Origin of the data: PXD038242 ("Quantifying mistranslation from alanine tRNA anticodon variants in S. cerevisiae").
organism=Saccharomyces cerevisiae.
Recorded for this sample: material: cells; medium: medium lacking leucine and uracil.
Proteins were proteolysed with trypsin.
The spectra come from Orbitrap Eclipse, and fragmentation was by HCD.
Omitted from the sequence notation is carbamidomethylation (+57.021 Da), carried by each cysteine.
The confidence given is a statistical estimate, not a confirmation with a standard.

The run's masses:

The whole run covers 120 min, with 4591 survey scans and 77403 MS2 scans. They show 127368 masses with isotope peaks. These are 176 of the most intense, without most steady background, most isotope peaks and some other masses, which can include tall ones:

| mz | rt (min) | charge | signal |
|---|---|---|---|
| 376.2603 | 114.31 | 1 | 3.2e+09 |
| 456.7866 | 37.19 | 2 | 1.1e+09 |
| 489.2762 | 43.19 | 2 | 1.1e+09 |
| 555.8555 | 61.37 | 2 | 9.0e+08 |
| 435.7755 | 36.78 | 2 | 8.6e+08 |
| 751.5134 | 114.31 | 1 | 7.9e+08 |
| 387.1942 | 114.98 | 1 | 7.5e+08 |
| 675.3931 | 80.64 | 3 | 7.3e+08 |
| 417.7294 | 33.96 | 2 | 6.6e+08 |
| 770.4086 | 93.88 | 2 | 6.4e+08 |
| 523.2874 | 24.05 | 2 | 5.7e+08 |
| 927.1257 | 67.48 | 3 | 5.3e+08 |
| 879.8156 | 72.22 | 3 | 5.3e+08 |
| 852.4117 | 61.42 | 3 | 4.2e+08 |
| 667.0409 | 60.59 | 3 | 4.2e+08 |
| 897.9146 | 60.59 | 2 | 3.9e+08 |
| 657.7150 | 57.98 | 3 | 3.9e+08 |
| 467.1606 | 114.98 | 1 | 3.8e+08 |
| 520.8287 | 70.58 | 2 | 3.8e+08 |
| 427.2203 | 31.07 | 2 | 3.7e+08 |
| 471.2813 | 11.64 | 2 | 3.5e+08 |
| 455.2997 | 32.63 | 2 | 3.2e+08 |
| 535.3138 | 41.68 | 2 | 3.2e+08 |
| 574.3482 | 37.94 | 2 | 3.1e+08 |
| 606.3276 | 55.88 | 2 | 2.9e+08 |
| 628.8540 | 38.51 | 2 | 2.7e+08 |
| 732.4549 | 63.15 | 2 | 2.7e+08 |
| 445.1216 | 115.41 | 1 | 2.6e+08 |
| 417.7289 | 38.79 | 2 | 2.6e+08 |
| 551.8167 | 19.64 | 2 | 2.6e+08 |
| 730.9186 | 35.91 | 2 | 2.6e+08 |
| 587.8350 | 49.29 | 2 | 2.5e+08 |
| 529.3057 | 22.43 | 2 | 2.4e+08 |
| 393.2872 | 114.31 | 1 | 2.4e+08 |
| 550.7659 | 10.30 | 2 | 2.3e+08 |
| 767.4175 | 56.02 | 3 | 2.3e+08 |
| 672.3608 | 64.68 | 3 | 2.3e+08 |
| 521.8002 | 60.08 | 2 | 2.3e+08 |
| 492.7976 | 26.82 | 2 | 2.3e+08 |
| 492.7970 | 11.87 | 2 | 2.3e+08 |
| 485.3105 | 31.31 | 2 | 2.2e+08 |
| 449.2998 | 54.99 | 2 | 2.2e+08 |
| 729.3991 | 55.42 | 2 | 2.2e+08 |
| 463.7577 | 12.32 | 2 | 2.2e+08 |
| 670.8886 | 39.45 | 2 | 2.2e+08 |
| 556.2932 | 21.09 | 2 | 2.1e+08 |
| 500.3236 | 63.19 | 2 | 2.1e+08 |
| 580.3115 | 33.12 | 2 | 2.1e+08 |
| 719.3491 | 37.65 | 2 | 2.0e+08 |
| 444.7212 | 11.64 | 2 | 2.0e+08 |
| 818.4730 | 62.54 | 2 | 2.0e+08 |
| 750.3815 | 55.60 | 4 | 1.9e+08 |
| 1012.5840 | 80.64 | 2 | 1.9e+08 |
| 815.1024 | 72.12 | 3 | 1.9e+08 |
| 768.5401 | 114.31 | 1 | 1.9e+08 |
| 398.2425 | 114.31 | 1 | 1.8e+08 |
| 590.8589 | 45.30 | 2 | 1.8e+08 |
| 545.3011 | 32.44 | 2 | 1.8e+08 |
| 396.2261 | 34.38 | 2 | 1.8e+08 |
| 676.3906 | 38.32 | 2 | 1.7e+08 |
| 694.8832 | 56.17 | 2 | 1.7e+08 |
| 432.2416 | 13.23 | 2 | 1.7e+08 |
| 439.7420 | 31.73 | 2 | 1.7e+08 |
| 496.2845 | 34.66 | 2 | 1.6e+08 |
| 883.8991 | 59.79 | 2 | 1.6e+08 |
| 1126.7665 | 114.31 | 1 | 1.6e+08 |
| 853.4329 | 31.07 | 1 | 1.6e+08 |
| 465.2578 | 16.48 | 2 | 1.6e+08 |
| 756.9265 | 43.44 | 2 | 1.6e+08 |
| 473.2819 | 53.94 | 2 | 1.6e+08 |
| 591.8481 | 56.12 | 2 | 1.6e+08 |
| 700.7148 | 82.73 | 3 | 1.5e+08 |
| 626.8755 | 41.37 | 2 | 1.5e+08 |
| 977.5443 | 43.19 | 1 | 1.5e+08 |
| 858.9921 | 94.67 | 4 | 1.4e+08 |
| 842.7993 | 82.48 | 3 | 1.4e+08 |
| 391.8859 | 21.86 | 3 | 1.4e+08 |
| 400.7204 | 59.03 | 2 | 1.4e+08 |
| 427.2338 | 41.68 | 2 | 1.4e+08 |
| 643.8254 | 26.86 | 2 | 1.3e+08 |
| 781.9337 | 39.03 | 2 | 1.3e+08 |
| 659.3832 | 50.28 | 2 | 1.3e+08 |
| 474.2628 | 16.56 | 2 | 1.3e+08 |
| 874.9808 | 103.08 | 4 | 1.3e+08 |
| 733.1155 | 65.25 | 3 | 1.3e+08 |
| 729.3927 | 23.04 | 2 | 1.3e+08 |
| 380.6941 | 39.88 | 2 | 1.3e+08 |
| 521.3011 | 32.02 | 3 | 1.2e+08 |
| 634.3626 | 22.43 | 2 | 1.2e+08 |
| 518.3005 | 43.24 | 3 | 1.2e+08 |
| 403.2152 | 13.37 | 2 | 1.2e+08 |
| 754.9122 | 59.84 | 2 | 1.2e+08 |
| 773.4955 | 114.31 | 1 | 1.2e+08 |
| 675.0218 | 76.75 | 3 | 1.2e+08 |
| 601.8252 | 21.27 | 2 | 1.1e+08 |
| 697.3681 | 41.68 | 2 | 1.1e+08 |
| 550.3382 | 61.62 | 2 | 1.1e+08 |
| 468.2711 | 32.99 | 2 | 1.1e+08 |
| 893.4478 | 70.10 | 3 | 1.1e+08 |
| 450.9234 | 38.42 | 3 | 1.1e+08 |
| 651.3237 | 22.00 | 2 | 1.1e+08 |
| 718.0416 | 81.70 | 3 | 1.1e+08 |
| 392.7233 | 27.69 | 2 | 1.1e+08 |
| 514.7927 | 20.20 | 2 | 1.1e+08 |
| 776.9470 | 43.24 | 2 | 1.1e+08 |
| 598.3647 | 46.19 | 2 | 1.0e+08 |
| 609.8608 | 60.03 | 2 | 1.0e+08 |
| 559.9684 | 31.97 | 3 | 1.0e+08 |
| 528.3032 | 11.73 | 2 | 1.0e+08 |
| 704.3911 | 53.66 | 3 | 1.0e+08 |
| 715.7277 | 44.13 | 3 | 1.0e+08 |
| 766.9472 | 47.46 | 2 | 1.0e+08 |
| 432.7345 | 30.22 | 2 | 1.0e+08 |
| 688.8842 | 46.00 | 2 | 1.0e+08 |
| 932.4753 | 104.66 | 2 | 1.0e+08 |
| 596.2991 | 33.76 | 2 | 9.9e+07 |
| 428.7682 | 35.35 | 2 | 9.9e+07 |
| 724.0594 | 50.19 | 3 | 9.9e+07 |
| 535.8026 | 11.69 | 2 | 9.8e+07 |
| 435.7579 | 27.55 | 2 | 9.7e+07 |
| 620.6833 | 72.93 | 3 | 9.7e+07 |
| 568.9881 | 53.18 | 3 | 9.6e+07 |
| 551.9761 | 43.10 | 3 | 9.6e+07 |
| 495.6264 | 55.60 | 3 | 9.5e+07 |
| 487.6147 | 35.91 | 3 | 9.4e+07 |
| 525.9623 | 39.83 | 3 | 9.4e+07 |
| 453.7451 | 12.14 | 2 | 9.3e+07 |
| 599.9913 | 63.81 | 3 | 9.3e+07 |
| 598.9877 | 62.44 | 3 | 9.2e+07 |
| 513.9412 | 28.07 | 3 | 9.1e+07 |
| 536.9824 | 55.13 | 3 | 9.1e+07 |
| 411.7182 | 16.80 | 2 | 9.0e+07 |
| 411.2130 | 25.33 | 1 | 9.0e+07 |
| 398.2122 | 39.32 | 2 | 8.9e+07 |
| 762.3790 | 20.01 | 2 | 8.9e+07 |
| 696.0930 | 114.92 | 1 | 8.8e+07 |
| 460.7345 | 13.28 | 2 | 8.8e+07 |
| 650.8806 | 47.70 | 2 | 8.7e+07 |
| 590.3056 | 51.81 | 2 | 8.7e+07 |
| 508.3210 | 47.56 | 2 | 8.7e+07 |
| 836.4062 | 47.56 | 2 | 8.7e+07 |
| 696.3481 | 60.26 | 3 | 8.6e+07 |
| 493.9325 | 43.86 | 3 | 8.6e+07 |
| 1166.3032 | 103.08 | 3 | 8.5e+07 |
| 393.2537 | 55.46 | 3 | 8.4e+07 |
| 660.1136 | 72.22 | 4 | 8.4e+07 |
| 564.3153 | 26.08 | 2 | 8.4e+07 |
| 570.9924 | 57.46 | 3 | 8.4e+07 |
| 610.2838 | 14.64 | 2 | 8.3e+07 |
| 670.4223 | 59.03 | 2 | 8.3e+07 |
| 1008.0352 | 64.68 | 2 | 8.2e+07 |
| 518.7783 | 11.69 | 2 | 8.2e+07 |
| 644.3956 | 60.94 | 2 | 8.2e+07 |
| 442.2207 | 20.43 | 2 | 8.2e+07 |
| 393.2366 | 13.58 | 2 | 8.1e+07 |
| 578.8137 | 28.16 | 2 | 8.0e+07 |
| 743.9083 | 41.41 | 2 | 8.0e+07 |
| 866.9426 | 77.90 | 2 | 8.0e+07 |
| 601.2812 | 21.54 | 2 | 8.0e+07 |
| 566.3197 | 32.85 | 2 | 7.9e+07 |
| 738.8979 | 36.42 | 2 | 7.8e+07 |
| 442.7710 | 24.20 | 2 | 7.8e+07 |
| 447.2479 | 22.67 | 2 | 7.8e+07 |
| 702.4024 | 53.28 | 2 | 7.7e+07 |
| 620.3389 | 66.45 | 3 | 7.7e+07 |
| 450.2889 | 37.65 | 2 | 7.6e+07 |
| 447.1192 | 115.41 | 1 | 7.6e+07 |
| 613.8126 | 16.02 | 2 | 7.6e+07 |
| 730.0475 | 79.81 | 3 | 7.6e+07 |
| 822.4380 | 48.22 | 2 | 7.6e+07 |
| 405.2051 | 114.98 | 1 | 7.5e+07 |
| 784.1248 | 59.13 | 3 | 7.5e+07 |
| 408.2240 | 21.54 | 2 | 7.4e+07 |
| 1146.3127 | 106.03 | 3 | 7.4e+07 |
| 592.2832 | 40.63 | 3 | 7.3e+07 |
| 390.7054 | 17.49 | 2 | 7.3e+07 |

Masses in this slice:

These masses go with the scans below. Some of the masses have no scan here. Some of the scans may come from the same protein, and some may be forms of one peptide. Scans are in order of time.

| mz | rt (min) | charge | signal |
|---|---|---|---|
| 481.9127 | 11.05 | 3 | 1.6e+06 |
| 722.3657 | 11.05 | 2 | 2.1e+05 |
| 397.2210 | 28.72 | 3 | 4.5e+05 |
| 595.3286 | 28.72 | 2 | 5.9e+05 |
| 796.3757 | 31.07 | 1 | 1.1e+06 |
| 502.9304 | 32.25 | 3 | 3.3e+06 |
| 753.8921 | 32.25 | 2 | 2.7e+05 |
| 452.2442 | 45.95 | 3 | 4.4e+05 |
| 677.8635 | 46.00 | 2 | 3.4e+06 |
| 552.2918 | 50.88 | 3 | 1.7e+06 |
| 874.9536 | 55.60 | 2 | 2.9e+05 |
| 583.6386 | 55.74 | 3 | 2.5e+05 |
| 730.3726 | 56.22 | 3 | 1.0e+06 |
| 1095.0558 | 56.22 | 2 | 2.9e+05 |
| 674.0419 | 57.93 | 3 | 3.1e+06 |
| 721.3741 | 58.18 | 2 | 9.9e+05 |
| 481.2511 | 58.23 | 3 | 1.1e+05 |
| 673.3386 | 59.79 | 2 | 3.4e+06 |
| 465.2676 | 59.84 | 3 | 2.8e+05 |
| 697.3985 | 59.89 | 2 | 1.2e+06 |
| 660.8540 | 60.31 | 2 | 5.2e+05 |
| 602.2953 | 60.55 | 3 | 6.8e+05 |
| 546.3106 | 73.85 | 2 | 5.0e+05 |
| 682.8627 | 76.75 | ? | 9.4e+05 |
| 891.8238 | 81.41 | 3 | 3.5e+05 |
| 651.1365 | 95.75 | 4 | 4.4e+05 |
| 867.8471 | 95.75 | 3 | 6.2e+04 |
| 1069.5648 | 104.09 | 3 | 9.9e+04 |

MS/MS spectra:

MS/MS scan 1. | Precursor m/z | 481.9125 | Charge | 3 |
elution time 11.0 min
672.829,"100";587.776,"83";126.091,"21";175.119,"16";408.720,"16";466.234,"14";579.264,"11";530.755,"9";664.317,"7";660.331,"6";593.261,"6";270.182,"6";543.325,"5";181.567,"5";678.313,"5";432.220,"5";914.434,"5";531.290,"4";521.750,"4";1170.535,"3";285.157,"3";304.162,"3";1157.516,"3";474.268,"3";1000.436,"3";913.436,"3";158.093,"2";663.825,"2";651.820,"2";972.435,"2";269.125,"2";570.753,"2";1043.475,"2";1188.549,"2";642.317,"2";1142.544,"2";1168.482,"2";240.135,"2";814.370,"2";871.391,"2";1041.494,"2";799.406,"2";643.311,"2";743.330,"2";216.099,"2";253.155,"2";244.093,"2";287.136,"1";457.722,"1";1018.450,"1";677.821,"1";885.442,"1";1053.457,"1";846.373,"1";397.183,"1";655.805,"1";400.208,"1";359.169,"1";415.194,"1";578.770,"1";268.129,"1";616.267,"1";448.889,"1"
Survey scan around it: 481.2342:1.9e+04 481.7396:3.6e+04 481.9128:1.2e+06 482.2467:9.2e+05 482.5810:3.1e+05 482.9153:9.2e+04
Likeliest peptide: VK(ac)NEDREVQER (99%)
From: FACT complex subunit POB3 (POB3, Q04636)
Peak assignments:
m/z 175.119: y1
m/z 304.162: y2
m/z 432.220: y3
m/z 531.290: y4
m/z 660.331: y5
m/z 408.720: y6++
m/z 466.234: y7++
m/z 530.755: y8++
m/z 587.776: y9++
m/z 672.829: y10++
m/z 448.889: y10+++
m/z 270.182: b2
m/z 913.436: b7
m/z 158.093: y1-NH3
m/z 287.136: y2-NH3
m/z 415.194: y3-NH3
m/z 642.317: y5-H2O
m/z 643.311: y5-NH3
m/z 799.406: y6-NH3
m/z 400.208: y6-NH3++
m/z 914.434: y7-NH3
m/z 457.722: y7-NH3++
m/z 1043.475: y8-NH3
m/z 521.750: y8-H2O++
m/z 1157.516: y9-NH3
m/z 578.770: y9-H2O++
m/z 579.264: y9-NH3++
m/z 663.825: y10-H2O++
m/z 664.317: y10-NH3++
m/z 253.155: b2-NH3
m/z 885.442: a7
m/z 216.099: int NE-CO
m/z 244.093: int NE
m/z 285.157: int K(ac)N
m/z 126.091: immonium K(ac)-NH3

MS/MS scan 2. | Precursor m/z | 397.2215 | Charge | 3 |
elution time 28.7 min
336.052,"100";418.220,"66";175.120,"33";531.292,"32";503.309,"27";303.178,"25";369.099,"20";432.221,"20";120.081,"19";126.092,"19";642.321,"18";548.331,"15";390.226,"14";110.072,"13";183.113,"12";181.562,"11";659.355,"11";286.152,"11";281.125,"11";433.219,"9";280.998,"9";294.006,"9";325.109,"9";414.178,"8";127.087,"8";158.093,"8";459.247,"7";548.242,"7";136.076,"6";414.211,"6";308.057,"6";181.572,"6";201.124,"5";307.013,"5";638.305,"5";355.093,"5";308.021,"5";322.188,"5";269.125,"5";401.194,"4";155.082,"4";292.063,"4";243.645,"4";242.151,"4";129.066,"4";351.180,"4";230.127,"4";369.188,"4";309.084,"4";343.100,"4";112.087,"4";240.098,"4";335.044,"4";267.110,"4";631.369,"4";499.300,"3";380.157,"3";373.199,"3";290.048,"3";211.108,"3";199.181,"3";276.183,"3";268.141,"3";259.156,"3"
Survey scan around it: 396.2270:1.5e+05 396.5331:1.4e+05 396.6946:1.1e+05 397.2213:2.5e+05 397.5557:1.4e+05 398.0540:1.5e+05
Likeliest peptide: RFNIQVEQR (99%)
From: FACT complex subunit POB3 (POB3, Q04636)
Peak assignments:
m/z 175.120: y1
m/z 303.178: y2
m/z 432.221: y3
m/z 531.292: y4
m/z 418.220: b3
m/z 158.093: y1-NH3
m/z 286.152: y2-NH3
m/z 414.211: y3-H2O
m/z 642.321: y5-NH3
m/z 401.194: b3-NH3
m/z 276.183: a2
m/z 390.226: a3
m/z 112.087: immonium R-NH3
m/z 120.081: immonium F

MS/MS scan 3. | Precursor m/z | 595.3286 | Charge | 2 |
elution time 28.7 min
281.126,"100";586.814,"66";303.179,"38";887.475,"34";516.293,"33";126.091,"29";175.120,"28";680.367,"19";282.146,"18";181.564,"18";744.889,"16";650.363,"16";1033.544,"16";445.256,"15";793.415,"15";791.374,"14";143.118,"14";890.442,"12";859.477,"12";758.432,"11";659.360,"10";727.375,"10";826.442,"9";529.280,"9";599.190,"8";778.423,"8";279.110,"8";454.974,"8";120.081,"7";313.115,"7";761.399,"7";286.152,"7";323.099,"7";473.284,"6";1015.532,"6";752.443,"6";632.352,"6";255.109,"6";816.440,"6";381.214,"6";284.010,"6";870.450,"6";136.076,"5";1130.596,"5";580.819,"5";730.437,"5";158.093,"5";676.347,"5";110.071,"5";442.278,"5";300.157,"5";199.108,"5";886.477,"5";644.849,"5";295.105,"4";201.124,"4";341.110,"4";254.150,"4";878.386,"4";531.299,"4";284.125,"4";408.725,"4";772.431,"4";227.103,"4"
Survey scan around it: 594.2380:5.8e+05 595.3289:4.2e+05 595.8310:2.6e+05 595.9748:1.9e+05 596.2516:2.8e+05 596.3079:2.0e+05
Likeliest peptide: RFNIQVEQR (99%)
From: FACT complex subunit POB3 (POB3, Q04636)
Peak assignments:
m/z 175.120: y1
m/z 303.179: y2
m/z 772.431: y6
m/z 886.477: y7
m/z 1033.544: y8
m/z 531.299: b4
m/z 659.360: b5
m/z 758.432: b6
m/z 887.475: b7
m/z 1015.532: b8
m/z 158.093: y1-NH3
m/z 286.152: y2-NH3
m/z 870.450: b7-NH3
m/z 730.437: a6
m/z 859.477: a7
m/z 586.814: parent-NH3++
m/z 120.081: immonium F

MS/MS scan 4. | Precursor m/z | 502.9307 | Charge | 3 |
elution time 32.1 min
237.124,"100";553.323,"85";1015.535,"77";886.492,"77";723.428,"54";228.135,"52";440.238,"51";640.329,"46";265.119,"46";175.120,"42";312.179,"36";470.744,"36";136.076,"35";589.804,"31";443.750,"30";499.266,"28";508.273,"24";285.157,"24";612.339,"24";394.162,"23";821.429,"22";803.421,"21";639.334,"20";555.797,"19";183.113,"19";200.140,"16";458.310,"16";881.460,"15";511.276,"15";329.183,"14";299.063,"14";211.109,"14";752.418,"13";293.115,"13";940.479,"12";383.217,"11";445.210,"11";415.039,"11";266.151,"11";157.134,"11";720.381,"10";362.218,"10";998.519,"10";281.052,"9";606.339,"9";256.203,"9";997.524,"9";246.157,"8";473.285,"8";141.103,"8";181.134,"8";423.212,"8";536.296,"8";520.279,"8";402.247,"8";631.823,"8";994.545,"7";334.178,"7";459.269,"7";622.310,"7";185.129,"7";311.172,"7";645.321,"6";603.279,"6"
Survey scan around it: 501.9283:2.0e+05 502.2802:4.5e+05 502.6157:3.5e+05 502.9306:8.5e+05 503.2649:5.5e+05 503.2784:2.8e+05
Likeliest peptide: GK(ac)TYEYK(ac)LQHR (85%); else something else (15%)
From: FACT complex subunit POB3 (POB3, Q04636)
Peak assignments:
m/z 175.120: y1
m/z 312.179: y2
m/z 440.238: y3
m/z 553.323: y4
m/z 723.428: y5
m/z 362.218: y5++
m/z 886.492: y6
m/z 443.750: y6++
m/z 1015.535: y7
m/z 508.273: y7++
m/z 589.804: y8++
m/z 640.329: y9++
m/z 228.135: b2
m/z 329.183: b3
m/z 423.212: y3-NH3
m/z 536.296: y4-NH3
m/z 997.524: y7-H2O
m/z 499.266: y7-H2O++
m/z 211.109: b2-NH3
m/z 311.172: b3-H2O
m/z 603.279: b5-H2O
m/z 200.140: a2
m/z 237.124: int TY-CO
m/z 265.119: int TY
m/z 293.115: int YE
m/z 334.178: int YK(ac)
m/z 394.162: int TYE
m/z 136.076: immonium Y
m/z 998.519: y7-H2O iso1

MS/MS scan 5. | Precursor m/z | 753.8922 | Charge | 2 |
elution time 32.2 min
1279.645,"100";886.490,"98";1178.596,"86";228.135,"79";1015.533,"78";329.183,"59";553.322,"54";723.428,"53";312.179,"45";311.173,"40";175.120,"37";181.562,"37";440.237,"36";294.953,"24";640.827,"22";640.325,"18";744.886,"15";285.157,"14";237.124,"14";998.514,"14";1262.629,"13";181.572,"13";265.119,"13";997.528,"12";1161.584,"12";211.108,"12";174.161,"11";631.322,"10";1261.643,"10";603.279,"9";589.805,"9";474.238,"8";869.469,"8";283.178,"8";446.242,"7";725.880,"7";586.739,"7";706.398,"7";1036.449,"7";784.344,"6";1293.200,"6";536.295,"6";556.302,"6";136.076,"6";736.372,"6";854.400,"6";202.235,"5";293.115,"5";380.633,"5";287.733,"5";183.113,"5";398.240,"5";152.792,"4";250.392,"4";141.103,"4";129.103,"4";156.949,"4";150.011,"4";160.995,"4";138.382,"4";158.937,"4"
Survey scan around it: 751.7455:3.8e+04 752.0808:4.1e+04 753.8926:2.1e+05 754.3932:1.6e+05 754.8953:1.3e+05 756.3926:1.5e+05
Same neutral mass as scan 4, in a different charge state and at about the same time. Recurring here: scan 4's y2, y3, y4, y5, y6, y7, y8++ and y9++.
Likeliest peptide: GK(ac)TYEYK(ac)LQHR (85%); else (ac)-GKTYEYK(ac)LQHR (5%)
Too few site-determining ions to place the modification firmly.
From: FACT complex subunit POB3 (POB3, Q04636)
Peak assignments, taking the likeliest candidate:
m/z 175.120: y1
m/z 312.179: y2
m/z 440.237: y3
m/z 553.322: y4
m/z 723.428: y5
m/z 886.490: y6
m/z 1015.533: y7
m/z 1178.596: y8
m/z 589.805: y8++
m/z 1279.645: y9
m/z 640.325: y9++
m/z 228.135: b2
m/z 329.183: b3
m/z 536.295: y4-NH3
m/z 706.398: y5-NH3
m/z 869.469: y6-NH3
m/z 997.528: y7-H2O
m/z 998.514: y7-NH3
m/z 1261.643: y9-H2O
m/z 1262.629: y9-NH3
m/z 631.322: y9-H2O++
m/z 211.108: b2-NH3
m/z 311.173: b3-H2O
m/z 474.238: b4-H2O
m/z 603.279: b5-H2O
m/z 744.886: parent-H2O++
m/z 237.124: int TY-CO
m/z 265.119: int TY
m/z 293.115: int YE
m/z 136.076: immonium Y
m/z 640.827: y9++ iso1

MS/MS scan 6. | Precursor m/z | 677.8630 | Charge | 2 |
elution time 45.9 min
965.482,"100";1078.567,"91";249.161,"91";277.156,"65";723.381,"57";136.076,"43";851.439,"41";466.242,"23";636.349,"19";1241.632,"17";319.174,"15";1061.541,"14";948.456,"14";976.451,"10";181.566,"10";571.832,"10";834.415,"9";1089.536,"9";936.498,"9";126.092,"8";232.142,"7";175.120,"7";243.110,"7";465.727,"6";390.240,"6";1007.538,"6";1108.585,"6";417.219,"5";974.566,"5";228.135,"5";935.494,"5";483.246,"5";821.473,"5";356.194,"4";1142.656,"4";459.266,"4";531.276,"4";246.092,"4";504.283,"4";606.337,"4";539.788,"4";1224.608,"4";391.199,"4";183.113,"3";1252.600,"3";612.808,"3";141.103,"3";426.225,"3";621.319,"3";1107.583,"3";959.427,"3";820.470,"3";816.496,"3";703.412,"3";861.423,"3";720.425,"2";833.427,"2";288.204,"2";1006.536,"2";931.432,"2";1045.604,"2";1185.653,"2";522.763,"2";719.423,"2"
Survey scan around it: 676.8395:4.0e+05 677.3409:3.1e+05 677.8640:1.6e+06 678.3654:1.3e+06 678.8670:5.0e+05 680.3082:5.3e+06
Likeliest peptide: IYLNQSK(ac)FSGR (99%)
From: FACT complex subunit POB3 (POB3, Q04636)
Peak assignments:
m/z 175.120: y1
m/z 232.142: y2
m/z 319.174: y3
m/z 466.242: y4
m/z 636.349: y5
m/z 723.381: y6
m/z 851.439: y7
m/z 426.225: y7++
m/z 965.482: y8
m/z 483.246: y8++
m/z 1078.567: y9
m/z 539.788: y9++
m/z 1241.632: y10
m/z 621.319: y10++
m/z 277.156: b2
m/z 390.240: b3
m/z 504.283: b4
m/z 833.427: y7-H2O
m/z 834.415: y7-NH3
m/z 417.219: y7-H2O++
m/z 948.456: y8-NH3
m/z 1061.541: y9-NH3
m/z 531.276: y9-NH3++
m/z 1224.608: y10-NH3
m/z 612.808: y10-NH3++
m/z 249.161: a2
m/z 228.135: int LN
m/z 243.110: int NQ
m/z 356.194: int LNQ
m/z 391.199: int YLN
m/z 126.092: immonium K(ac)-NH3
m/z 136.076: immonium Y

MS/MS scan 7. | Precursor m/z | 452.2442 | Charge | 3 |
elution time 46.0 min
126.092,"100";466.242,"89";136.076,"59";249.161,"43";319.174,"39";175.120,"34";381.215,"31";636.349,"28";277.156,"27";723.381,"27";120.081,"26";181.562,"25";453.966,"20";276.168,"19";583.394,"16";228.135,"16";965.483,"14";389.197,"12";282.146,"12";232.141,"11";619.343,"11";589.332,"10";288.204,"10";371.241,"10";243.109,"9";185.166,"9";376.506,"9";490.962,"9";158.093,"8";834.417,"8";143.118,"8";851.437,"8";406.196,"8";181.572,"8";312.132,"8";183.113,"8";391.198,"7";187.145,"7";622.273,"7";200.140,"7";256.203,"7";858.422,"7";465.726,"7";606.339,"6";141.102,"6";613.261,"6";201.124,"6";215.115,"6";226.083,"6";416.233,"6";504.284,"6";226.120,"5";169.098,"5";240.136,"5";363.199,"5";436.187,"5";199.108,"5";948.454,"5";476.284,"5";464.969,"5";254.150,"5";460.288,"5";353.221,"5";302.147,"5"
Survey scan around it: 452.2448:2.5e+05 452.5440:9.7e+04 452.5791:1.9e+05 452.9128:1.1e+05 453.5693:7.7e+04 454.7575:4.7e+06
The same neutral mass as scan 6, in a different charge state and at about the same time. The peaks in common include scan 6's y1, y2, y3, y4, y5, y6, y7 and y8.
Likeliest peptide: IYLNQSK(ac)FSGR (99%)
From: FACT complex subunit POB3 (POB3, Q04636)
Peak assignments:
m/z 175.120: y1
m/z 232.141: y2
m/z 319.174: y3
m/z 466.242: y4
m/z 636.349: y5
m/z 723.381: y6
m/z 851.437: y7
m/z 965.483: y8
m/z 277.156: b2
m/z 504.284: b4
m/z 158.093: y1-NH3
m/z 215.115: y2-NH3
m/z 302.147: y3-NH3
m/z 834.417: y7-NH3
m/z 948.454: y8-NH3
m/z 249.161: a2
m/z 200.140: int LN-CO
m/z 228.135: int LN
m/z 243.109: int NQ
m/z 391.198: int YLN
m/z 120.081: immonium F
m/z 126.092: immonium K(ac)-NH3
m/z 136.076: immonium Y
m/z 143.118: immonium K(ac)

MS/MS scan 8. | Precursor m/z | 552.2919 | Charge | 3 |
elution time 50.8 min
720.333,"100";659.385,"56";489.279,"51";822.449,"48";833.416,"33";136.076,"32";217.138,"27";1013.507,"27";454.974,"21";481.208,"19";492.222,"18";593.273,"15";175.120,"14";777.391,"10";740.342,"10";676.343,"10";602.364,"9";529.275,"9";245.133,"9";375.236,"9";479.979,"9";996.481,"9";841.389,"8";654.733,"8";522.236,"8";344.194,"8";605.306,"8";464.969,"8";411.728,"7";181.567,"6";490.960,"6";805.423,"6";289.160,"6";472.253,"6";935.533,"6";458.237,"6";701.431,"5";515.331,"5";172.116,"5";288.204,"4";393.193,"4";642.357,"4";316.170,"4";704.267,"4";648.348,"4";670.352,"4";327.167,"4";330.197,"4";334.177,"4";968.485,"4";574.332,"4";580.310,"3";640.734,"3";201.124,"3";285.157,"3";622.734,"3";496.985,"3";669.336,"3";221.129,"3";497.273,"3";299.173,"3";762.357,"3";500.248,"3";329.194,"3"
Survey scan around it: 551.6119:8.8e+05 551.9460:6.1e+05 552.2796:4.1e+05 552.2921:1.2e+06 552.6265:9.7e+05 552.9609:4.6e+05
Likeliest peptide: GRYDIDIYK(ac)NSIR (99%)
From: FACT complex subunit POB3 (POB3, Q04636)
Peak assignments:
m/z 175.120: y1
m/z 288.204: y2
m/z 375.236: y3
m/z 489.279: y4
m/z 659.385: y5
m/z 330.197: y5++
m/z 822.449: y6
m/z 411.728: y6++
m/z 935.533: y7
m/z 492.222: b4
m/z 605.306: b5
m/z 720.333: b6
m/z 833.416: b7
m/z 996.481: b8
m/z 472.253: y4-NH3
m/z 642.357: y5-NH3
m/z 805.423: y6-NH3
m/z 968.485: a8
m/z 201.124: int SI
m/z 285.157: int K(ac)N
m/z 334.177: int YK(ac)
m/z 136.076: immonium Y

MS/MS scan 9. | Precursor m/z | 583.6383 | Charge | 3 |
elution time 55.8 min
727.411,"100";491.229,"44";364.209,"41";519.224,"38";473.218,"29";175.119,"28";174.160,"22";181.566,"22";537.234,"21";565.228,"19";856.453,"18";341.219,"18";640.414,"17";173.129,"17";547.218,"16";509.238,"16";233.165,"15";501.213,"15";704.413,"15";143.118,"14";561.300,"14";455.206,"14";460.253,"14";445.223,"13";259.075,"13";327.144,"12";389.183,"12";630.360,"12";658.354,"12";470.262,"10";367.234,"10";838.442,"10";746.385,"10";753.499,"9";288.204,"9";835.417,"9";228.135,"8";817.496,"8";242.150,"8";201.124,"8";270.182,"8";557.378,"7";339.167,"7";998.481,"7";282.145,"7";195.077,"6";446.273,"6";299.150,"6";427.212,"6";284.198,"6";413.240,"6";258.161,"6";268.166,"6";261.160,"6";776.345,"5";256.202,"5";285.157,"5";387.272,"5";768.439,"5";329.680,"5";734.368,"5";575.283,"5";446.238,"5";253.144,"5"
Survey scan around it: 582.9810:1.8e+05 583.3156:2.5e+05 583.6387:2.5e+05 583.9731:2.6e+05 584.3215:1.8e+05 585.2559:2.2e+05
Likeliest peptide: FLQGVNSFEPK(ac)K(ac)DR (90%)
From: A-factor-processing enzyme (STE23, Q06010)
Peak assignments:
m/z 175.119: y1
m/z 460.253: y3
m/z 630.360: y4
m/z 727.411: y5
m/z 364.209: y5++
m/z 856.453: y6
m/z 261.160: b2
m/z 446.238: b4
m/z 746.385: b7
m/z 838.442: y6-H2O
m/z 233.165: a2
m/z 285.157: int QGV
m/z 143.118: immonium K(ac)

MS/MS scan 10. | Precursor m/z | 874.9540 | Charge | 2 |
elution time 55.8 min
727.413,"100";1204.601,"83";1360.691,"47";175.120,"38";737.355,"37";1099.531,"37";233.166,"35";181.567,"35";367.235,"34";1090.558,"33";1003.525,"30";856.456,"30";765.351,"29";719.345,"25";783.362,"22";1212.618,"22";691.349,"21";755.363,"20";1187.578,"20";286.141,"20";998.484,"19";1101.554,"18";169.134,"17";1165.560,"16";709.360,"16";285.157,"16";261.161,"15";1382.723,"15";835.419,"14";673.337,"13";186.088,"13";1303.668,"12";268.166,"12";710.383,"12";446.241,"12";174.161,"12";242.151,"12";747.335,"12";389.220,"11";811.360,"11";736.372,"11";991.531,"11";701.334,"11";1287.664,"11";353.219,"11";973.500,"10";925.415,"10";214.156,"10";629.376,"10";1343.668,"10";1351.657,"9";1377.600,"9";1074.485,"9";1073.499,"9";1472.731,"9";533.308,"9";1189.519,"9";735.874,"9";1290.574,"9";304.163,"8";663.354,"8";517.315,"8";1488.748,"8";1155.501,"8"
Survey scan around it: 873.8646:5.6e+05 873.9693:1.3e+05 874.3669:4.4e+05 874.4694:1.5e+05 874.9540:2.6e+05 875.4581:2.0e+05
The same neutral mass as scan 9, at another charge and at about the same time. The peaks in common include that scan's b2, b4, y1, y5 and y6.
Likeliest peptide: FLQGVNSFEPK(ac)K(ac)DR (90%)
From: A-factor-processing enzyme (STE23, Q06010)
Peak assignments:
m/z 175.120: y1
m/z 727.413: y5
m/z 856.456: y6
m/z 1003.525: y7
m/z 1090.558: y8
m/z 1204.601: y9
m/z 1303.668: y10
m/z 1360.691: y11
m/z 1488.748: y12
m/z 261.161: b2
m/z 389.220: b3
m/z 446.241: b4
m/z 710.383: y5-NH3
m/z 1187.578: y9-NH3
m/z 1343.668: y11-NH3
m/z 735.874: y12-H2O++
m/z 736.372: y12-NH3++
m/z 233.166: a2
m/z 186.088: int QG
m/z 214.156: int LQ-CO
m/z 242.151: int LQ
m/z 268.166: int PK(ac)
m/z 285.157: int QGV
m/z 286.141: int K(ac)D

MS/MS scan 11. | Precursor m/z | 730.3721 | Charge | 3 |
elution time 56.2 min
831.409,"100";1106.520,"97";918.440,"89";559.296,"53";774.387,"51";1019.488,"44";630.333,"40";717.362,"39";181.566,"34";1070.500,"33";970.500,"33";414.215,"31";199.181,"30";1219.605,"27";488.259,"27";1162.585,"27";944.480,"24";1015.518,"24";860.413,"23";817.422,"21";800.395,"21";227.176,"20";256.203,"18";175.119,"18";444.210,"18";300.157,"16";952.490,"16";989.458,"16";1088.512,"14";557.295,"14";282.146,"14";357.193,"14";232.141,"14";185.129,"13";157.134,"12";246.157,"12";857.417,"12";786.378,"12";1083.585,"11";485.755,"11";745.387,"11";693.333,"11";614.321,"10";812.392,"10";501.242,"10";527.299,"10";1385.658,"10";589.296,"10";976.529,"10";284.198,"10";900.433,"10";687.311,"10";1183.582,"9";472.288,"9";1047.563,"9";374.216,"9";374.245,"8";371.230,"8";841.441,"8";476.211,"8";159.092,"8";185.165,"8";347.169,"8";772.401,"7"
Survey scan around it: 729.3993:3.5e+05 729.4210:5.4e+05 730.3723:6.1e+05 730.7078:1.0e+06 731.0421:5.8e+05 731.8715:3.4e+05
Likeliest peptide: IADSGLGWK(ac)ISTSGGSAANQAR (99%)
From: FACT complex subunit POB3 (POB3, Q04636)
Peak assignments:
m/z 175.119: y1
m/z 246.157: y2
m/z 374.216: y3
m/z 488.259: y4
m/z 559.296: y5
m/z 630.333: y6
m/z 717.362: y7
m/z 774.387: y8
m/z 831.409: y9
m/z 918.440: y10
m/z 1019.488: y11
m/z 1106.520: y12
m/z 1219.605: y13
m/z 185.129: b2
m/z 300.157: b3
m/z 444.210: b5
m/z 557.295: b6
m/z 614.321: b7
m/z 800.395: b8
m/z 970.500: b9
m/z 485.755: b9++
m/z 1083.585: b10
m/z 357.193: y3-NH3
m/z 900.433: y10-H2O
m/z 501.242: y11-H2O++
m/z 1088.512: y12-H2O
m/z 282.146: b3-H2O
m/z 952.490: b9-H2O
m/z 157.134: a2
m/z 772.401: a8
m/z 256.203: int K(ac)I-CO
m/z 284.198: int K(ac)I
m/z 371.230: int K(ac)IS
m/z 414.215: int GWK(ac)
m/z 527.299: int LGWK(ac)
m/z 159.092: immonium W

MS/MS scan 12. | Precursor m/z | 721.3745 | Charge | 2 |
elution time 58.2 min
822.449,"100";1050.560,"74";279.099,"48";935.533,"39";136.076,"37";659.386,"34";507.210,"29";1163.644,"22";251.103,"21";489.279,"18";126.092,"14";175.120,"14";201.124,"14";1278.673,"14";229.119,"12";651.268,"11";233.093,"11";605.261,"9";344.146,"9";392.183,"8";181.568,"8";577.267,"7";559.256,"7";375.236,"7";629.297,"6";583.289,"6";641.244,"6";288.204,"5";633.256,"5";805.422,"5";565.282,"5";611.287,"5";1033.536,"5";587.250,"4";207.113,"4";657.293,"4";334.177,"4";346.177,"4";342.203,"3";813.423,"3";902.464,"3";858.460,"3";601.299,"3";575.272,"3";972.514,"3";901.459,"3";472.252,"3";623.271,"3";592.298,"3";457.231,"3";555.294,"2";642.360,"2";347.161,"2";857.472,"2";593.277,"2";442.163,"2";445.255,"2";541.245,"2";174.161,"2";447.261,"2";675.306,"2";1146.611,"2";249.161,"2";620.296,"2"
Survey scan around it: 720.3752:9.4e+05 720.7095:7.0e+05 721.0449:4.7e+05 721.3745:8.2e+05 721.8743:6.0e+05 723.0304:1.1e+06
Against scan 8, the neutral mass is about 213.12 Da lighter. Recurring here: that scan's y1, y2, y3, y4, y5, y6 and y7. Moved by the same mass: that scan's b4 to 279.099 (b2 here), b5 to 392.183 (b3 here), b6 to 507.210 (b4 here), b7 to 620.296 (b5 here).
Likeliest peptide: YDIDIYK(ac)NSIR (99%)
From: FACT complex subunit POB3 (POB3, Q04636)
Peak assignments:
m/z 175.120: y1
m/z 288.204: y2
m/z 375.236: y3
m/z 489.279: y4
m/z 659.386: y5
m/z 822.449: y6
m/z 935.533: y7
m/z 1050.560: y8
m/z 1163.644: y9
m/z 1278.673: y10
m/z 279.099: b2
m/z 392.183: b3
m/z 507.210: b4
m/z 620.296: b5
m/z 472.252: y4-NH3
m/z 642.360: y5-NH3
m/z 805.422: y6-NH3
m/z 1033.536: y8-NH3
m/z 1146.611: y9-NH3
m/z 251.103: a2
m/z 592.298: a5
m/z 201.124: int SI
m/z 229.119: int DI
m/z 334.177: int YK(ac)
m/z 342.203: int IDI
m/z 344.146: int DID
m/z 447.261: int IYK(ac)
m/z 457.231: int DIDI
m/z 126.092: immonium K(ac)-NH3
m/z 136.076: immonium Y

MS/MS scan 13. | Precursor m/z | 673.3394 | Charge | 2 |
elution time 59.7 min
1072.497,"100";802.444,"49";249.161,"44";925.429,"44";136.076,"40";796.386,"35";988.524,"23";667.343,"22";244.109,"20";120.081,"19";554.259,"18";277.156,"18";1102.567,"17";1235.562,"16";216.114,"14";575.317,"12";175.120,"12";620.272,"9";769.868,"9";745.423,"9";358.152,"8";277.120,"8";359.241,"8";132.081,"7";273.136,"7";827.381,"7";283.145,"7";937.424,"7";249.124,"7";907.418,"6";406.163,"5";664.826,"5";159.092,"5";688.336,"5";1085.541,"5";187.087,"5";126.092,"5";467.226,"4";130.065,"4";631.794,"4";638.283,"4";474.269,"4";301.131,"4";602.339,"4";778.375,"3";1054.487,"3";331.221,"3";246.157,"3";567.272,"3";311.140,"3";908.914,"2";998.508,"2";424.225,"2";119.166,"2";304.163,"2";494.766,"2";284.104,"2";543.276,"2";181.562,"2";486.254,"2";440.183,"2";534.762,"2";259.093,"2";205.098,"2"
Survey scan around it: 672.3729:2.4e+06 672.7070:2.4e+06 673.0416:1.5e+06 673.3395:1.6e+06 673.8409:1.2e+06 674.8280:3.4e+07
Likeliest peptide: GWNWGK(ac)TDLAR (99%)
From: FACT complex subunit POB3 (POB3, Q04636)
Peak assignments:
m/z 175.120: y1
m/z 246.157: y2
m/z 359.241: y3
m/z 474.269: y4
m/z 575.317: y5
m/z 745.423: y6
m/z 802.444: y7
m/z 988.524: y8
m/z 494.766: y8++
m/z 1102.567: y9
m/z 244.109: b2
m/z 358.152: b3
m/z 486.254: y8-NH3++
m/z 1085.541: y9-NH3
m/z 543.276: y9-NH3++
m/z 216.114: a2
m/z 664.826: parent-NH3++
m/z 126.092: immonium K(ac)-NH3
m/z 159.092: immonium W

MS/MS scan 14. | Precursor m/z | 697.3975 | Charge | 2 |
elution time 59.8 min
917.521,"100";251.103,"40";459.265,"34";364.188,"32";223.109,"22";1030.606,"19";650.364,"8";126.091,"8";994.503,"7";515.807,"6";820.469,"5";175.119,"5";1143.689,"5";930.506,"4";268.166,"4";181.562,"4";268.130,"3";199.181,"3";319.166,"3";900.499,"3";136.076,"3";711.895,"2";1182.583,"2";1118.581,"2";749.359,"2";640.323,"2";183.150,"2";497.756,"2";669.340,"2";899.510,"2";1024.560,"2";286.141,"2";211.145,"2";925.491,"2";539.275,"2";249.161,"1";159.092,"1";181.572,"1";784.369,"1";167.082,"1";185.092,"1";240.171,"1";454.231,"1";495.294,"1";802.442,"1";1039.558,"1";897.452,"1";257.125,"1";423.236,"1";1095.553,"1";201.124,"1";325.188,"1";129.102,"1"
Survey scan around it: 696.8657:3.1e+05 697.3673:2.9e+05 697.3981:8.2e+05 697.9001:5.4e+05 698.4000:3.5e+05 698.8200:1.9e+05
Likeliest peptide: SYLLPK(ac)GK(ac)TFR (90%)
From: A-factor-processing enzyme (STE23, Q06010)
Peak assignments:
m/z 175.119: y1
m/z 423.236: y3
m/z 650.364: y5
m/z 820.469: y6
m/z 917.521: y7
m/z 459.265: y7++
m/z 1030.606: y8
m/z 515.807: y8++
m/z 1143.689: y9
m/z 251.103: b2
m/z 364.188: b3
m/z 899.510: y7-H2O
m/z 900.499: y7-NH3
m/z 223.109: a2
m/z 183.150: int LP-CO
m/z 211.145: int LP
m/z 240.171: int PK(ac)-CO
m/z 268.166: int PK(ac)
m/z 325.188: int PK(ac)G
m/z 495.294: int PK(ac)GK(ac)
m/z 126.091: immonium K(ac)-NH3
m/z 136.076: immonium Y

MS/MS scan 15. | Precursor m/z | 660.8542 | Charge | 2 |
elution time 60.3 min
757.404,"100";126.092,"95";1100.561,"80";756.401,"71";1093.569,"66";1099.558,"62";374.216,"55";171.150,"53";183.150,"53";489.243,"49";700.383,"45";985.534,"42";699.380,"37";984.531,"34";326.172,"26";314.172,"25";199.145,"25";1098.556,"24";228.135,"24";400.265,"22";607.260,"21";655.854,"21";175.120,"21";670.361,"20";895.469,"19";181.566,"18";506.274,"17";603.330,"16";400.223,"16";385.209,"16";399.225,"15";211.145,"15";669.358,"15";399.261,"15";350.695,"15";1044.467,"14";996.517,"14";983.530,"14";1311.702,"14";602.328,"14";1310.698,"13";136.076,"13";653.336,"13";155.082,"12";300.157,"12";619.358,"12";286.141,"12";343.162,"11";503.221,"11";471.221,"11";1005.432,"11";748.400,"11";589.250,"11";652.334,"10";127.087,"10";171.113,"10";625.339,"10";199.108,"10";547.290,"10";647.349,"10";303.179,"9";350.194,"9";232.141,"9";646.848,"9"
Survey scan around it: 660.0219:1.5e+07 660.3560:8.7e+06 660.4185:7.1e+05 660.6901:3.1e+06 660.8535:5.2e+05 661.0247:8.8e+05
Likeliest peptide: GK(ac)PTFEIPYAR (99%)
From: FACT complex subunit POB3 (POB3, Q04636)
Peak assignments:
m/z 175.120: y1
m/z 506.274: y4
m/z 619.358: y5
m/z 748.400: y6
m/z 895.469: y7
m/z 996.517: y8
m/z 1093.569: y9
m/z 547.290: y9++
m/z 228.135: b2
m/z 489.243: y4-NH3
m/z 602.328: y5-NH3
m/z 343.162: b6-NH3++
m/z 652.334: parent-NH3++
m/z 126.092: immonium K(ac)-NH3
m/z 136.076: immonium Y

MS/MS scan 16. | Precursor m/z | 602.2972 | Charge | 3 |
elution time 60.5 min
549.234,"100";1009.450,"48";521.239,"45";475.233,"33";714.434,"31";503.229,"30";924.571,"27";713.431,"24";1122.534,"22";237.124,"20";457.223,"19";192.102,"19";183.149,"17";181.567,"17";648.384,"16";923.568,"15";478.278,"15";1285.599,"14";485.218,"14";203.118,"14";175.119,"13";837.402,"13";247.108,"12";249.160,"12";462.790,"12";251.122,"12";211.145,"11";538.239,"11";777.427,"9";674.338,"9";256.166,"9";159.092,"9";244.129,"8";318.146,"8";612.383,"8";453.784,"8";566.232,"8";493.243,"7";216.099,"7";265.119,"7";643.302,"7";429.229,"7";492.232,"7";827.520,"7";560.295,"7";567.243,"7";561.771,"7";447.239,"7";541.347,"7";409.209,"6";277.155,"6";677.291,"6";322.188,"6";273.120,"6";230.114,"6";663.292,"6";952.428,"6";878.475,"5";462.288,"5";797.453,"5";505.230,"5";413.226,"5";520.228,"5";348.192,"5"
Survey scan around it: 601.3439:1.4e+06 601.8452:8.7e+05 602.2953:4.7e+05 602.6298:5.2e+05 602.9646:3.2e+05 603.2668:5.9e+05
Likeliest peptide: YTAAIYLGDYNFTHR (99%)
From: A-factor-processing enzyme (STE23, Q06010)
Peak assignments:
m/z 175.119: y1
m/z 413.226: y3
m/z 560.295: y4
m/z 674.338: y5
m/z 837.402: y6
m/z 952.428: y7
m/z 1009.450: y8
m/z 505.230: y8++
m/z 1122.534: y9
m/z 561.771: y9++
m/z 1285.599: y10
m/z 643.302: y10++
m/z 265.119: b2
m/z 247.108: b2-H2O
m/z 318.146: b3-H2O
m/z 237.124: a2
m/z 244.129: int TAA
m/z 256.166: int AAI
m/z 348.192: int AIY

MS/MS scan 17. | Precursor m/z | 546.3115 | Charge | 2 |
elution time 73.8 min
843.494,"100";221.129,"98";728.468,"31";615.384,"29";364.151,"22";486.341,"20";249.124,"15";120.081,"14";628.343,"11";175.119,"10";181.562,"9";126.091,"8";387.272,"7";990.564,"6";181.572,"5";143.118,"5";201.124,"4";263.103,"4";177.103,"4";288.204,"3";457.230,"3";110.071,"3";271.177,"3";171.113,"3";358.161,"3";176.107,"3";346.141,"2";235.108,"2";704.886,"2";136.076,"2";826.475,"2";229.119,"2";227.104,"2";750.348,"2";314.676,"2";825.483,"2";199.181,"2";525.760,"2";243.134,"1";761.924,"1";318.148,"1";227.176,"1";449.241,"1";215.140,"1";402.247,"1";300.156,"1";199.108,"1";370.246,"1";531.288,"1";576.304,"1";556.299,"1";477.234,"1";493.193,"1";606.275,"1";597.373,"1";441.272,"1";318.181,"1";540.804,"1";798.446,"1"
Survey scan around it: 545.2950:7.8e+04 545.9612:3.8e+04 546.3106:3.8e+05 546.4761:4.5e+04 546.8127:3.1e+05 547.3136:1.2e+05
Likeliest peptide: TFDLEVVLR (99%)
From: FACT complex subunit POB3 (POB3, Q04636)
Peak assignments:
m/z 175.119: y1
m/z 288.204: y2
m/z 387.272: y3
m/z 486.341: y4
m/z 615.384: y5
m/z 728.468: y6
m/z 843.494: y7
m/z 990.564: y8
m/z 249.124: b2
m/z 364.151: b3
m/z 477.234: b4
m/z 606.275: b5
m/z 271.177: y2-NH3
m/z 370.246: y3-NH3
m/z 597.373: y5-H2O
m/z 825.483: y7-H2O
m/z 826.475: y7-NH3
m/z 346.141: b3-H2O
m/z 221.129: a2
m/z 449.241: a4
m/z 201.124: int DL-CO
m/z 215.140: int LE-CO
m/z 229.119: int DL
m/z 235.108: int FD-CO
m/z 243.134: int LE
m/z 263.103: int FD
m/z 358.161: int DLE
m/z 441.272: int LEVV
m/z 457.230: int DLEV
m/z 120.081: immonium F
Probable co-eluting peptide: AVEYLLM(ox)GIPENLR [z=3] - b2 171.113, b3 300.156, y3 402.247, y4 531.288, b5 576.304, y5 628.343, y7 798.446

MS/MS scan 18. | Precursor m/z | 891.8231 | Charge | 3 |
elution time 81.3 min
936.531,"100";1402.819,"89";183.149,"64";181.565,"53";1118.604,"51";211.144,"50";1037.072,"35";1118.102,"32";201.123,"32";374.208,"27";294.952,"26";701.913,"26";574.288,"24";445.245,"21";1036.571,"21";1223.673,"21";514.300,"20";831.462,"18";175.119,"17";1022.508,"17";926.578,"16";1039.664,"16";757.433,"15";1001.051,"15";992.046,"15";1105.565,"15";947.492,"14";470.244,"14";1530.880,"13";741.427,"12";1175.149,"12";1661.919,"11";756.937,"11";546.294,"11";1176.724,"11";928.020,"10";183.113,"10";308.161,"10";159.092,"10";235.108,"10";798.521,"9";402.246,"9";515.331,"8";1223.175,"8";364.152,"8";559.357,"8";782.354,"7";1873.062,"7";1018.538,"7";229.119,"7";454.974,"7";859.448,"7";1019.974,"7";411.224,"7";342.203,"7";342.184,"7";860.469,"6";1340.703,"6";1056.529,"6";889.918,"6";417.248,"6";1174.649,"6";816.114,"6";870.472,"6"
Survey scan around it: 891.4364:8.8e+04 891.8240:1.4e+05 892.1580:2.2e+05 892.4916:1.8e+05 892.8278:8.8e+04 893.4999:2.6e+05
Likeliest peptide: EVPLYAEPIMQPEHLQK(ac)IIQVR (99%)
From: A-factor-processing enzyme (STE23, Q06010)
Peak assignments:
m/z 175.119: y1
m/z 402.246: y3
m/z 515.331: y4
m/z 798.521: y6
m/z 926.578: y7
m/z 1039.664: y8
m/z 1176.724: y9
m/z 1402.819: y11
m/z 701.913: y11++
m/z 1530.880: y12
m/z 1661.919: y13
m/z 831.462: y13++
m/z 936.531: y15++
m/z 1001.051: y16++
m/z 1036.571: y17++
m/z 1118.102: y18++
m/z 1174.649: y19++
m/z 1223.175: y20++
m/z 229.119: b2
m/z 756.937: y12-H2O++
m/z 757.433: y12-NH3++
m/z 928.020: y15-NH3++
m/z 992.046: y16-H2O++
m/z 308.161: b3-H2O
m/z 201.123: a2
m/z 183.149: int PL-CO
m/z 211.144: int PL
m/z 235.108: int YA
m/z 342.184: int PIM
m/z 364.152: int YAE
m/z 374.208: int PLY
m/z 411.224: int AEPI
m/z 445.245: int PLYA
m/z 470.244: int PIMQ
m/z 574.288: int PLYAE
m/z 1037.072: y17++ iso1
m/z 1118.604: y18++ iso1
m/z 1175.149: y19++ iso1
m/z 1223.673: y20++ iso1

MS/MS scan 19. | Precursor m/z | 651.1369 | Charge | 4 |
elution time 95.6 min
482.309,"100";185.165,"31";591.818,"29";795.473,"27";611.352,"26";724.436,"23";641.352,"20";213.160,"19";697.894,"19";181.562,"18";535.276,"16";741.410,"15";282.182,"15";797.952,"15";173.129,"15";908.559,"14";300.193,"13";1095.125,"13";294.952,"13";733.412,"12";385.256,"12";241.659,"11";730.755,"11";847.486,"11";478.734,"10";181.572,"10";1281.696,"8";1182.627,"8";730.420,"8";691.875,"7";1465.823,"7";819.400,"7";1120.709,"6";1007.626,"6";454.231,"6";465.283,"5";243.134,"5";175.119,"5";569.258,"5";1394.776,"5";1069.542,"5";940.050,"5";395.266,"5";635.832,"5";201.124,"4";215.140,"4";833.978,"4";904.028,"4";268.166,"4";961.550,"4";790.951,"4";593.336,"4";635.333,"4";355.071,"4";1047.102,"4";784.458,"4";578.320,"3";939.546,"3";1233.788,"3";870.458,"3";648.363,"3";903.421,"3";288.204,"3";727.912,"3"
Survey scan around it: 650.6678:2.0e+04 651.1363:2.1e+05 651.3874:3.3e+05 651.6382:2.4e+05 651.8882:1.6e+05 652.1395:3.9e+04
Likeliest peptide: IVSLPK(ac)ADDIHHLLVLAIEPPLR (99%)
From: FACT complex subunit POB3 (POB3, Q04636)
Peak assignments:
m/z 175.119: y1
m/z 288.204: y2
m/z 385.256: y3
m/z 482.309: y4
m/z 241.659: y4++
m/z 611.352: y5
m/z 724.436: y6
m/z 795.473: y7
m/z 908.559: y8
m/z 1007.626: y9
m/z 1120.709: y10
m/z 1233.788: y11
m/z 961.550: y17++
m/z 1095.125: y19++
m/z 730.420: y19+++
m/z 213.160: b2
m/z 300.193: b3
m/z 741.410: b13++
m/z 797.952: b14++
m/z 847.486: b15++
m/z 904.028: b16++
m/z 939.546: b17++
m/z 465.283: y4-NH3
m/z 593.336: y5-H2O
m/z 282.182: b3-H2O
m/z 395.266: b4-H2O
m/z 185.165: a2
m/z 173.129: int SL-CO
m/z 201.124: int SL
m/z 215.140: int IE-CO
m/z 243.134: int IE
m/z 268.166: int PK(ac)
m/z 454.231: int PK(ac)AD
m/z 569.258: int PK(ac)ADD
m/z 730.755: y19+++ iso1
m/z 940.050: b17++ iso1

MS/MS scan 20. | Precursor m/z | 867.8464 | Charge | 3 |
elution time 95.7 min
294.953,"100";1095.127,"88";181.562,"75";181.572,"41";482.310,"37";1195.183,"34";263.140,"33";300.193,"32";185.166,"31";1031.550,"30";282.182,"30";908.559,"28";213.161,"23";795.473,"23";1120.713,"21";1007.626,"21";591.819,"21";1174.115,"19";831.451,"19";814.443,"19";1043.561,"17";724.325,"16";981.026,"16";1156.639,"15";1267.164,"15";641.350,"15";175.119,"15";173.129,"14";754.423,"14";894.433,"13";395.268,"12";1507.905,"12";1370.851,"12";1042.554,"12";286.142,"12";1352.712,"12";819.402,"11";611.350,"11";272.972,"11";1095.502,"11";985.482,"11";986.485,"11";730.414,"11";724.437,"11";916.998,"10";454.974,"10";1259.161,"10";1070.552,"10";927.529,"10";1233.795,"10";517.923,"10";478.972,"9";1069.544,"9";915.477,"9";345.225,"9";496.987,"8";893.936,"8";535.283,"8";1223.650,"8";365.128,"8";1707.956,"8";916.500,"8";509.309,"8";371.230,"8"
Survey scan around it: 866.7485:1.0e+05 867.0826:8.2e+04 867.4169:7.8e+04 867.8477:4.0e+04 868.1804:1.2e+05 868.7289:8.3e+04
Same neutral mass as scan 19, in a different charge state and at about the same time. The peaks in common include scan 19's y5, y6, y7, y8, y9, y10, y11 and y19++.
Likeliest peptide: IVSLPK(ac)ADDIHHLLVLAIEPPLR (99%)
From: FACT complex subunit POB3 (POB3, Q04636)
Peak assignments:
m/z 175.119: y1
m/z 482.310: y4
m/z 611.350: y5
m/z 724.437: y6
m/z 795.473: y7
m/z 908.559: y8
m/z 1007.626: y9
m/z 1120.713: y10
m/z 1233.795: y11
m/z 1370.851: y12
m/z 1507.905: y13
m/z 1095.127: y19++
m/z 1195.183: y21++
m/z 213.161: b2
m/z 300.193: b3
m/z 282.182: b3-H2O
m/z 395.268: b4-H2O
m/z 185.166: a2

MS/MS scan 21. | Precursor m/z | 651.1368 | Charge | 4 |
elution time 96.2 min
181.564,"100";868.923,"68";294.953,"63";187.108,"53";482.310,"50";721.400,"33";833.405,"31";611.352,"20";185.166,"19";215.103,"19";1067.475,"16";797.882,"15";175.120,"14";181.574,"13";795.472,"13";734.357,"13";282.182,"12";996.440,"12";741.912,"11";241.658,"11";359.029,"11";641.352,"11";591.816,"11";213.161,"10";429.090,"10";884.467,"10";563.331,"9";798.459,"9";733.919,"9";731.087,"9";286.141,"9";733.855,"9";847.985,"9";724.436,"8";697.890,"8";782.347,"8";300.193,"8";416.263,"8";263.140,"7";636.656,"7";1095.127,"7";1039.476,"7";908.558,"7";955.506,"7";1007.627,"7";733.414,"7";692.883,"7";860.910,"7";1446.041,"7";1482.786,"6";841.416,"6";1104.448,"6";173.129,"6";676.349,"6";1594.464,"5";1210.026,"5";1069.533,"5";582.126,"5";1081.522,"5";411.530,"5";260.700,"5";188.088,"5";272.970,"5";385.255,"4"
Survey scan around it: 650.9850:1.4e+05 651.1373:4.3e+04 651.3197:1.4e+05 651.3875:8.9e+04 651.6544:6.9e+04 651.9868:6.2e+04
The same precursor as scan 19. The peaks in common include scan 19's y4, y4++, y5, y6, y7, y8, y9 and y19++.
Likeliest peptide: IVSLPK(ac)ADDIHHLLVLAIEPPLR (99%)
From: FACT complex subunit POB3 (POB3, Q04636)
Peak assignments:
m/z 175.120: y1
m/z 385.255: y3
m/z 482.310: y4
m/z 241.658: y4++
m/z 611.352: y5
m/z 724.436: y6
m/z 795.472: y7
m/z 908.558: y8
m/z 1007.627: y9
m/z 1095.127: y19++
m/z 213.161: b2
m/z 300.193: b3
m/z 282.182: b3-H2O
m/z 676.349: b12-NH3++
m/z 185.166: a2

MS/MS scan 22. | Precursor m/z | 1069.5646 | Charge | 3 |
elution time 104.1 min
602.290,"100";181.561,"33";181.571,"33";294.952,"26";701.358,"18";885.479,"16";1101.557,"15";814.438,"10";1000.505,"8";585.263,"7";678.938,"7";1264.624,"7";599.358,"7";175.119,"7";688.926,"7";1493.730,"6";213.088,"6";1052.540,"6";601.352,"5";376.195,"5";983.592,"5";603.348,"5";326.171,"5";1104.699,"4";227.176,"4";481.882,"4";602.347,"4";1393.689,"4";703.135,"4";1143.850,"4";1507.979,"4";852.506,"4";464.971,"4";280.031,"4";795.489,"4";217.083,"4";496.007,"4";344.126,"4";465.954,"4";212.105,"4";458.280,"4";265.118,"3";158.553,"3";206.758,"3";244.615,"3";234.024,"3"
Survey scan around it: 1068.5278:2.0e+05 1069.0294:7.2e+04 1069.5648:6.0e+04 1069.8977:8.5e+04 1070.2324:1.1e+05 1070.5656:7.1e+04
Likeliest peptide: ILAMGLLTK(ac)YEPDLLTQYTDALVPENSR (90%)
From: A-factor-processing enzyme (STE23, Q06010)
Peak assignments:
m/z 175.119: y1
m/z 376.195: y3
m/z 602.290: y5
m/z 701.358: y6
m/z 814.438: y7
m/z 885.479: y8
m/z 1000.505: y9
m/z 1101.557: y10
m/z 1264.624: y11
m/z 1493.730: y13
m/z 227.176: b2
m/z 599.358: b6
m/z 983.592: b9
m/z 585.263: y5-NH3
m/z 795.489: b8-H2O
m/z 213.088: int PD
m/z 217.083: int TD
m/z 265.118: int YT
m/z 326.171: int PDL

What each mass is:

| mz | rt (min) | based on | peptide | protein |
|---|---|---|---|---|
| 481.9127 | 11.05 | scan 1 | VK(ac)NEDREVQER | POB3 |
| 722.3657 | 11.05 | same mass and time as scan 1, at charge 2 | VK(ac)NEDREVQER | POB3 |
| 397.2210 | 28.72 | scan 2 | RFNIQVEQR | POB3 |
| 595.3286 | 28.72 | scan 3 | RFNIQVEQR | POB3 |
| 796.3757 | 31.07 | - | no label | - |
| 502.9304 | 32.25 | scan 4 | GK(ac)TYEYK(ac)LQHR | POB3 |
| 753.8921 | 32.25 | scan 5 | GK(ac)TYEYK(ac)LQHR (site uncertain) | POB3 |
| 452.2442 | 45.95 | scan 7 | IYLNQSK(ac)FSGR | POB3 |
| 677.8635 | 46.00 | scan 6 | IYLNQSK(ac)FSGR | POB3 |
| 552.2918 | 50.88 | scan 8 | GRYDIDIYK(ac)NSIR | POB3 |
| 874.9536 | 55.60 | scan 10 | FLQGVNSFEPK(ac)K(ac)DR | STE23 |
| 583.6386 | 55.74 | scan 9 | FLQGVNSFEPK(ac)K(ac)DR | STE23 |
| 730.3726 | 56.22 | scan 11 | IADSGLGWK(ac)ISTSGGSAANQAR | POB3 |
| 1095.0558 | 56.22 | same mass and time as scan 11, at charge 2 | IADSGLGWK(ac)ISTSGGSAANQAR | POB3 |
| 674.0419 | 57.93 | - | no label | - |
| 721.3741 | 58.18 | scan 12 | YDIDIYK(ac)NSIR | POB3 |
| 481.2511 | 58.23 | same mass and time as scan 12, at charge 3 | YDIDIYK(ac)NSIR | POB3 |
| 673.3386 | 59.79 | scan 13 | GWNWGK(ac)TDLAR | POB3 |
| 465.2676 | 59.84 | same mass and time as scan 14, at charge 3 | SYLLPK(ac)GK(ac)TFR | STE23 |
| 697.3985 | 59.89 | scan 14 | SYLLPK(ac)GK(ac)TFR | STE23 |
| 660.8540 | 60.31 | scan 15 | GK(ac)PTFEIPYAR | POB3 |
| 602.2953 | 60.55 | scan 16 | YTAAIYLGDYNFTHR | STE23 |
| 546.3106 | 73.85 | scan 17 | TFDLEVVLR | POB3 |
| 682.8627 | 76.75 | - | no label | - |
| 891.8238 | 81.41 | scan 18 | EVPLYAEPIMQPEHLQK(ac)IIQVR | STE23 |
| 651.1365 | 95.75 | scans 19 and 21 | IVSLPK(ac)ADDIHHLLVLAIEPPLR | POB3 |
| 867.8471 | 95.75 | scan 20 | IVSLPK(ac)ADDIHHLLVLAIEPPLR | POB3 |
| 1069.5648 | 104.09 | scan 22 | ILAMGLLTK(ac)YEPDLLTQYTDALVPENSR | STE23 |

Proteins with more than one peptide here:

- Scans 1, 2, 3, 4, 5, 6, 7, 8, 11, 12, 13, 15, 17, 19, 20 and 21: 11 peptides of FACT complex subunit POB3 (POB3, Q04636). These scans cover residues 8-18, 21-42, 96-104, 110-120, 129-139, 255-267, 270-280, 285-307, 434-442 and 472-482 of its 552 residues.
- Scans 9, 10, 14, 16, 18 and 22: 5 peptides of A-factor-processing enzyme (STE23, Q06010). These scans cover residues 294-315, 461-488, 655-668, 775-785 and 916-930 of its 1027 residues.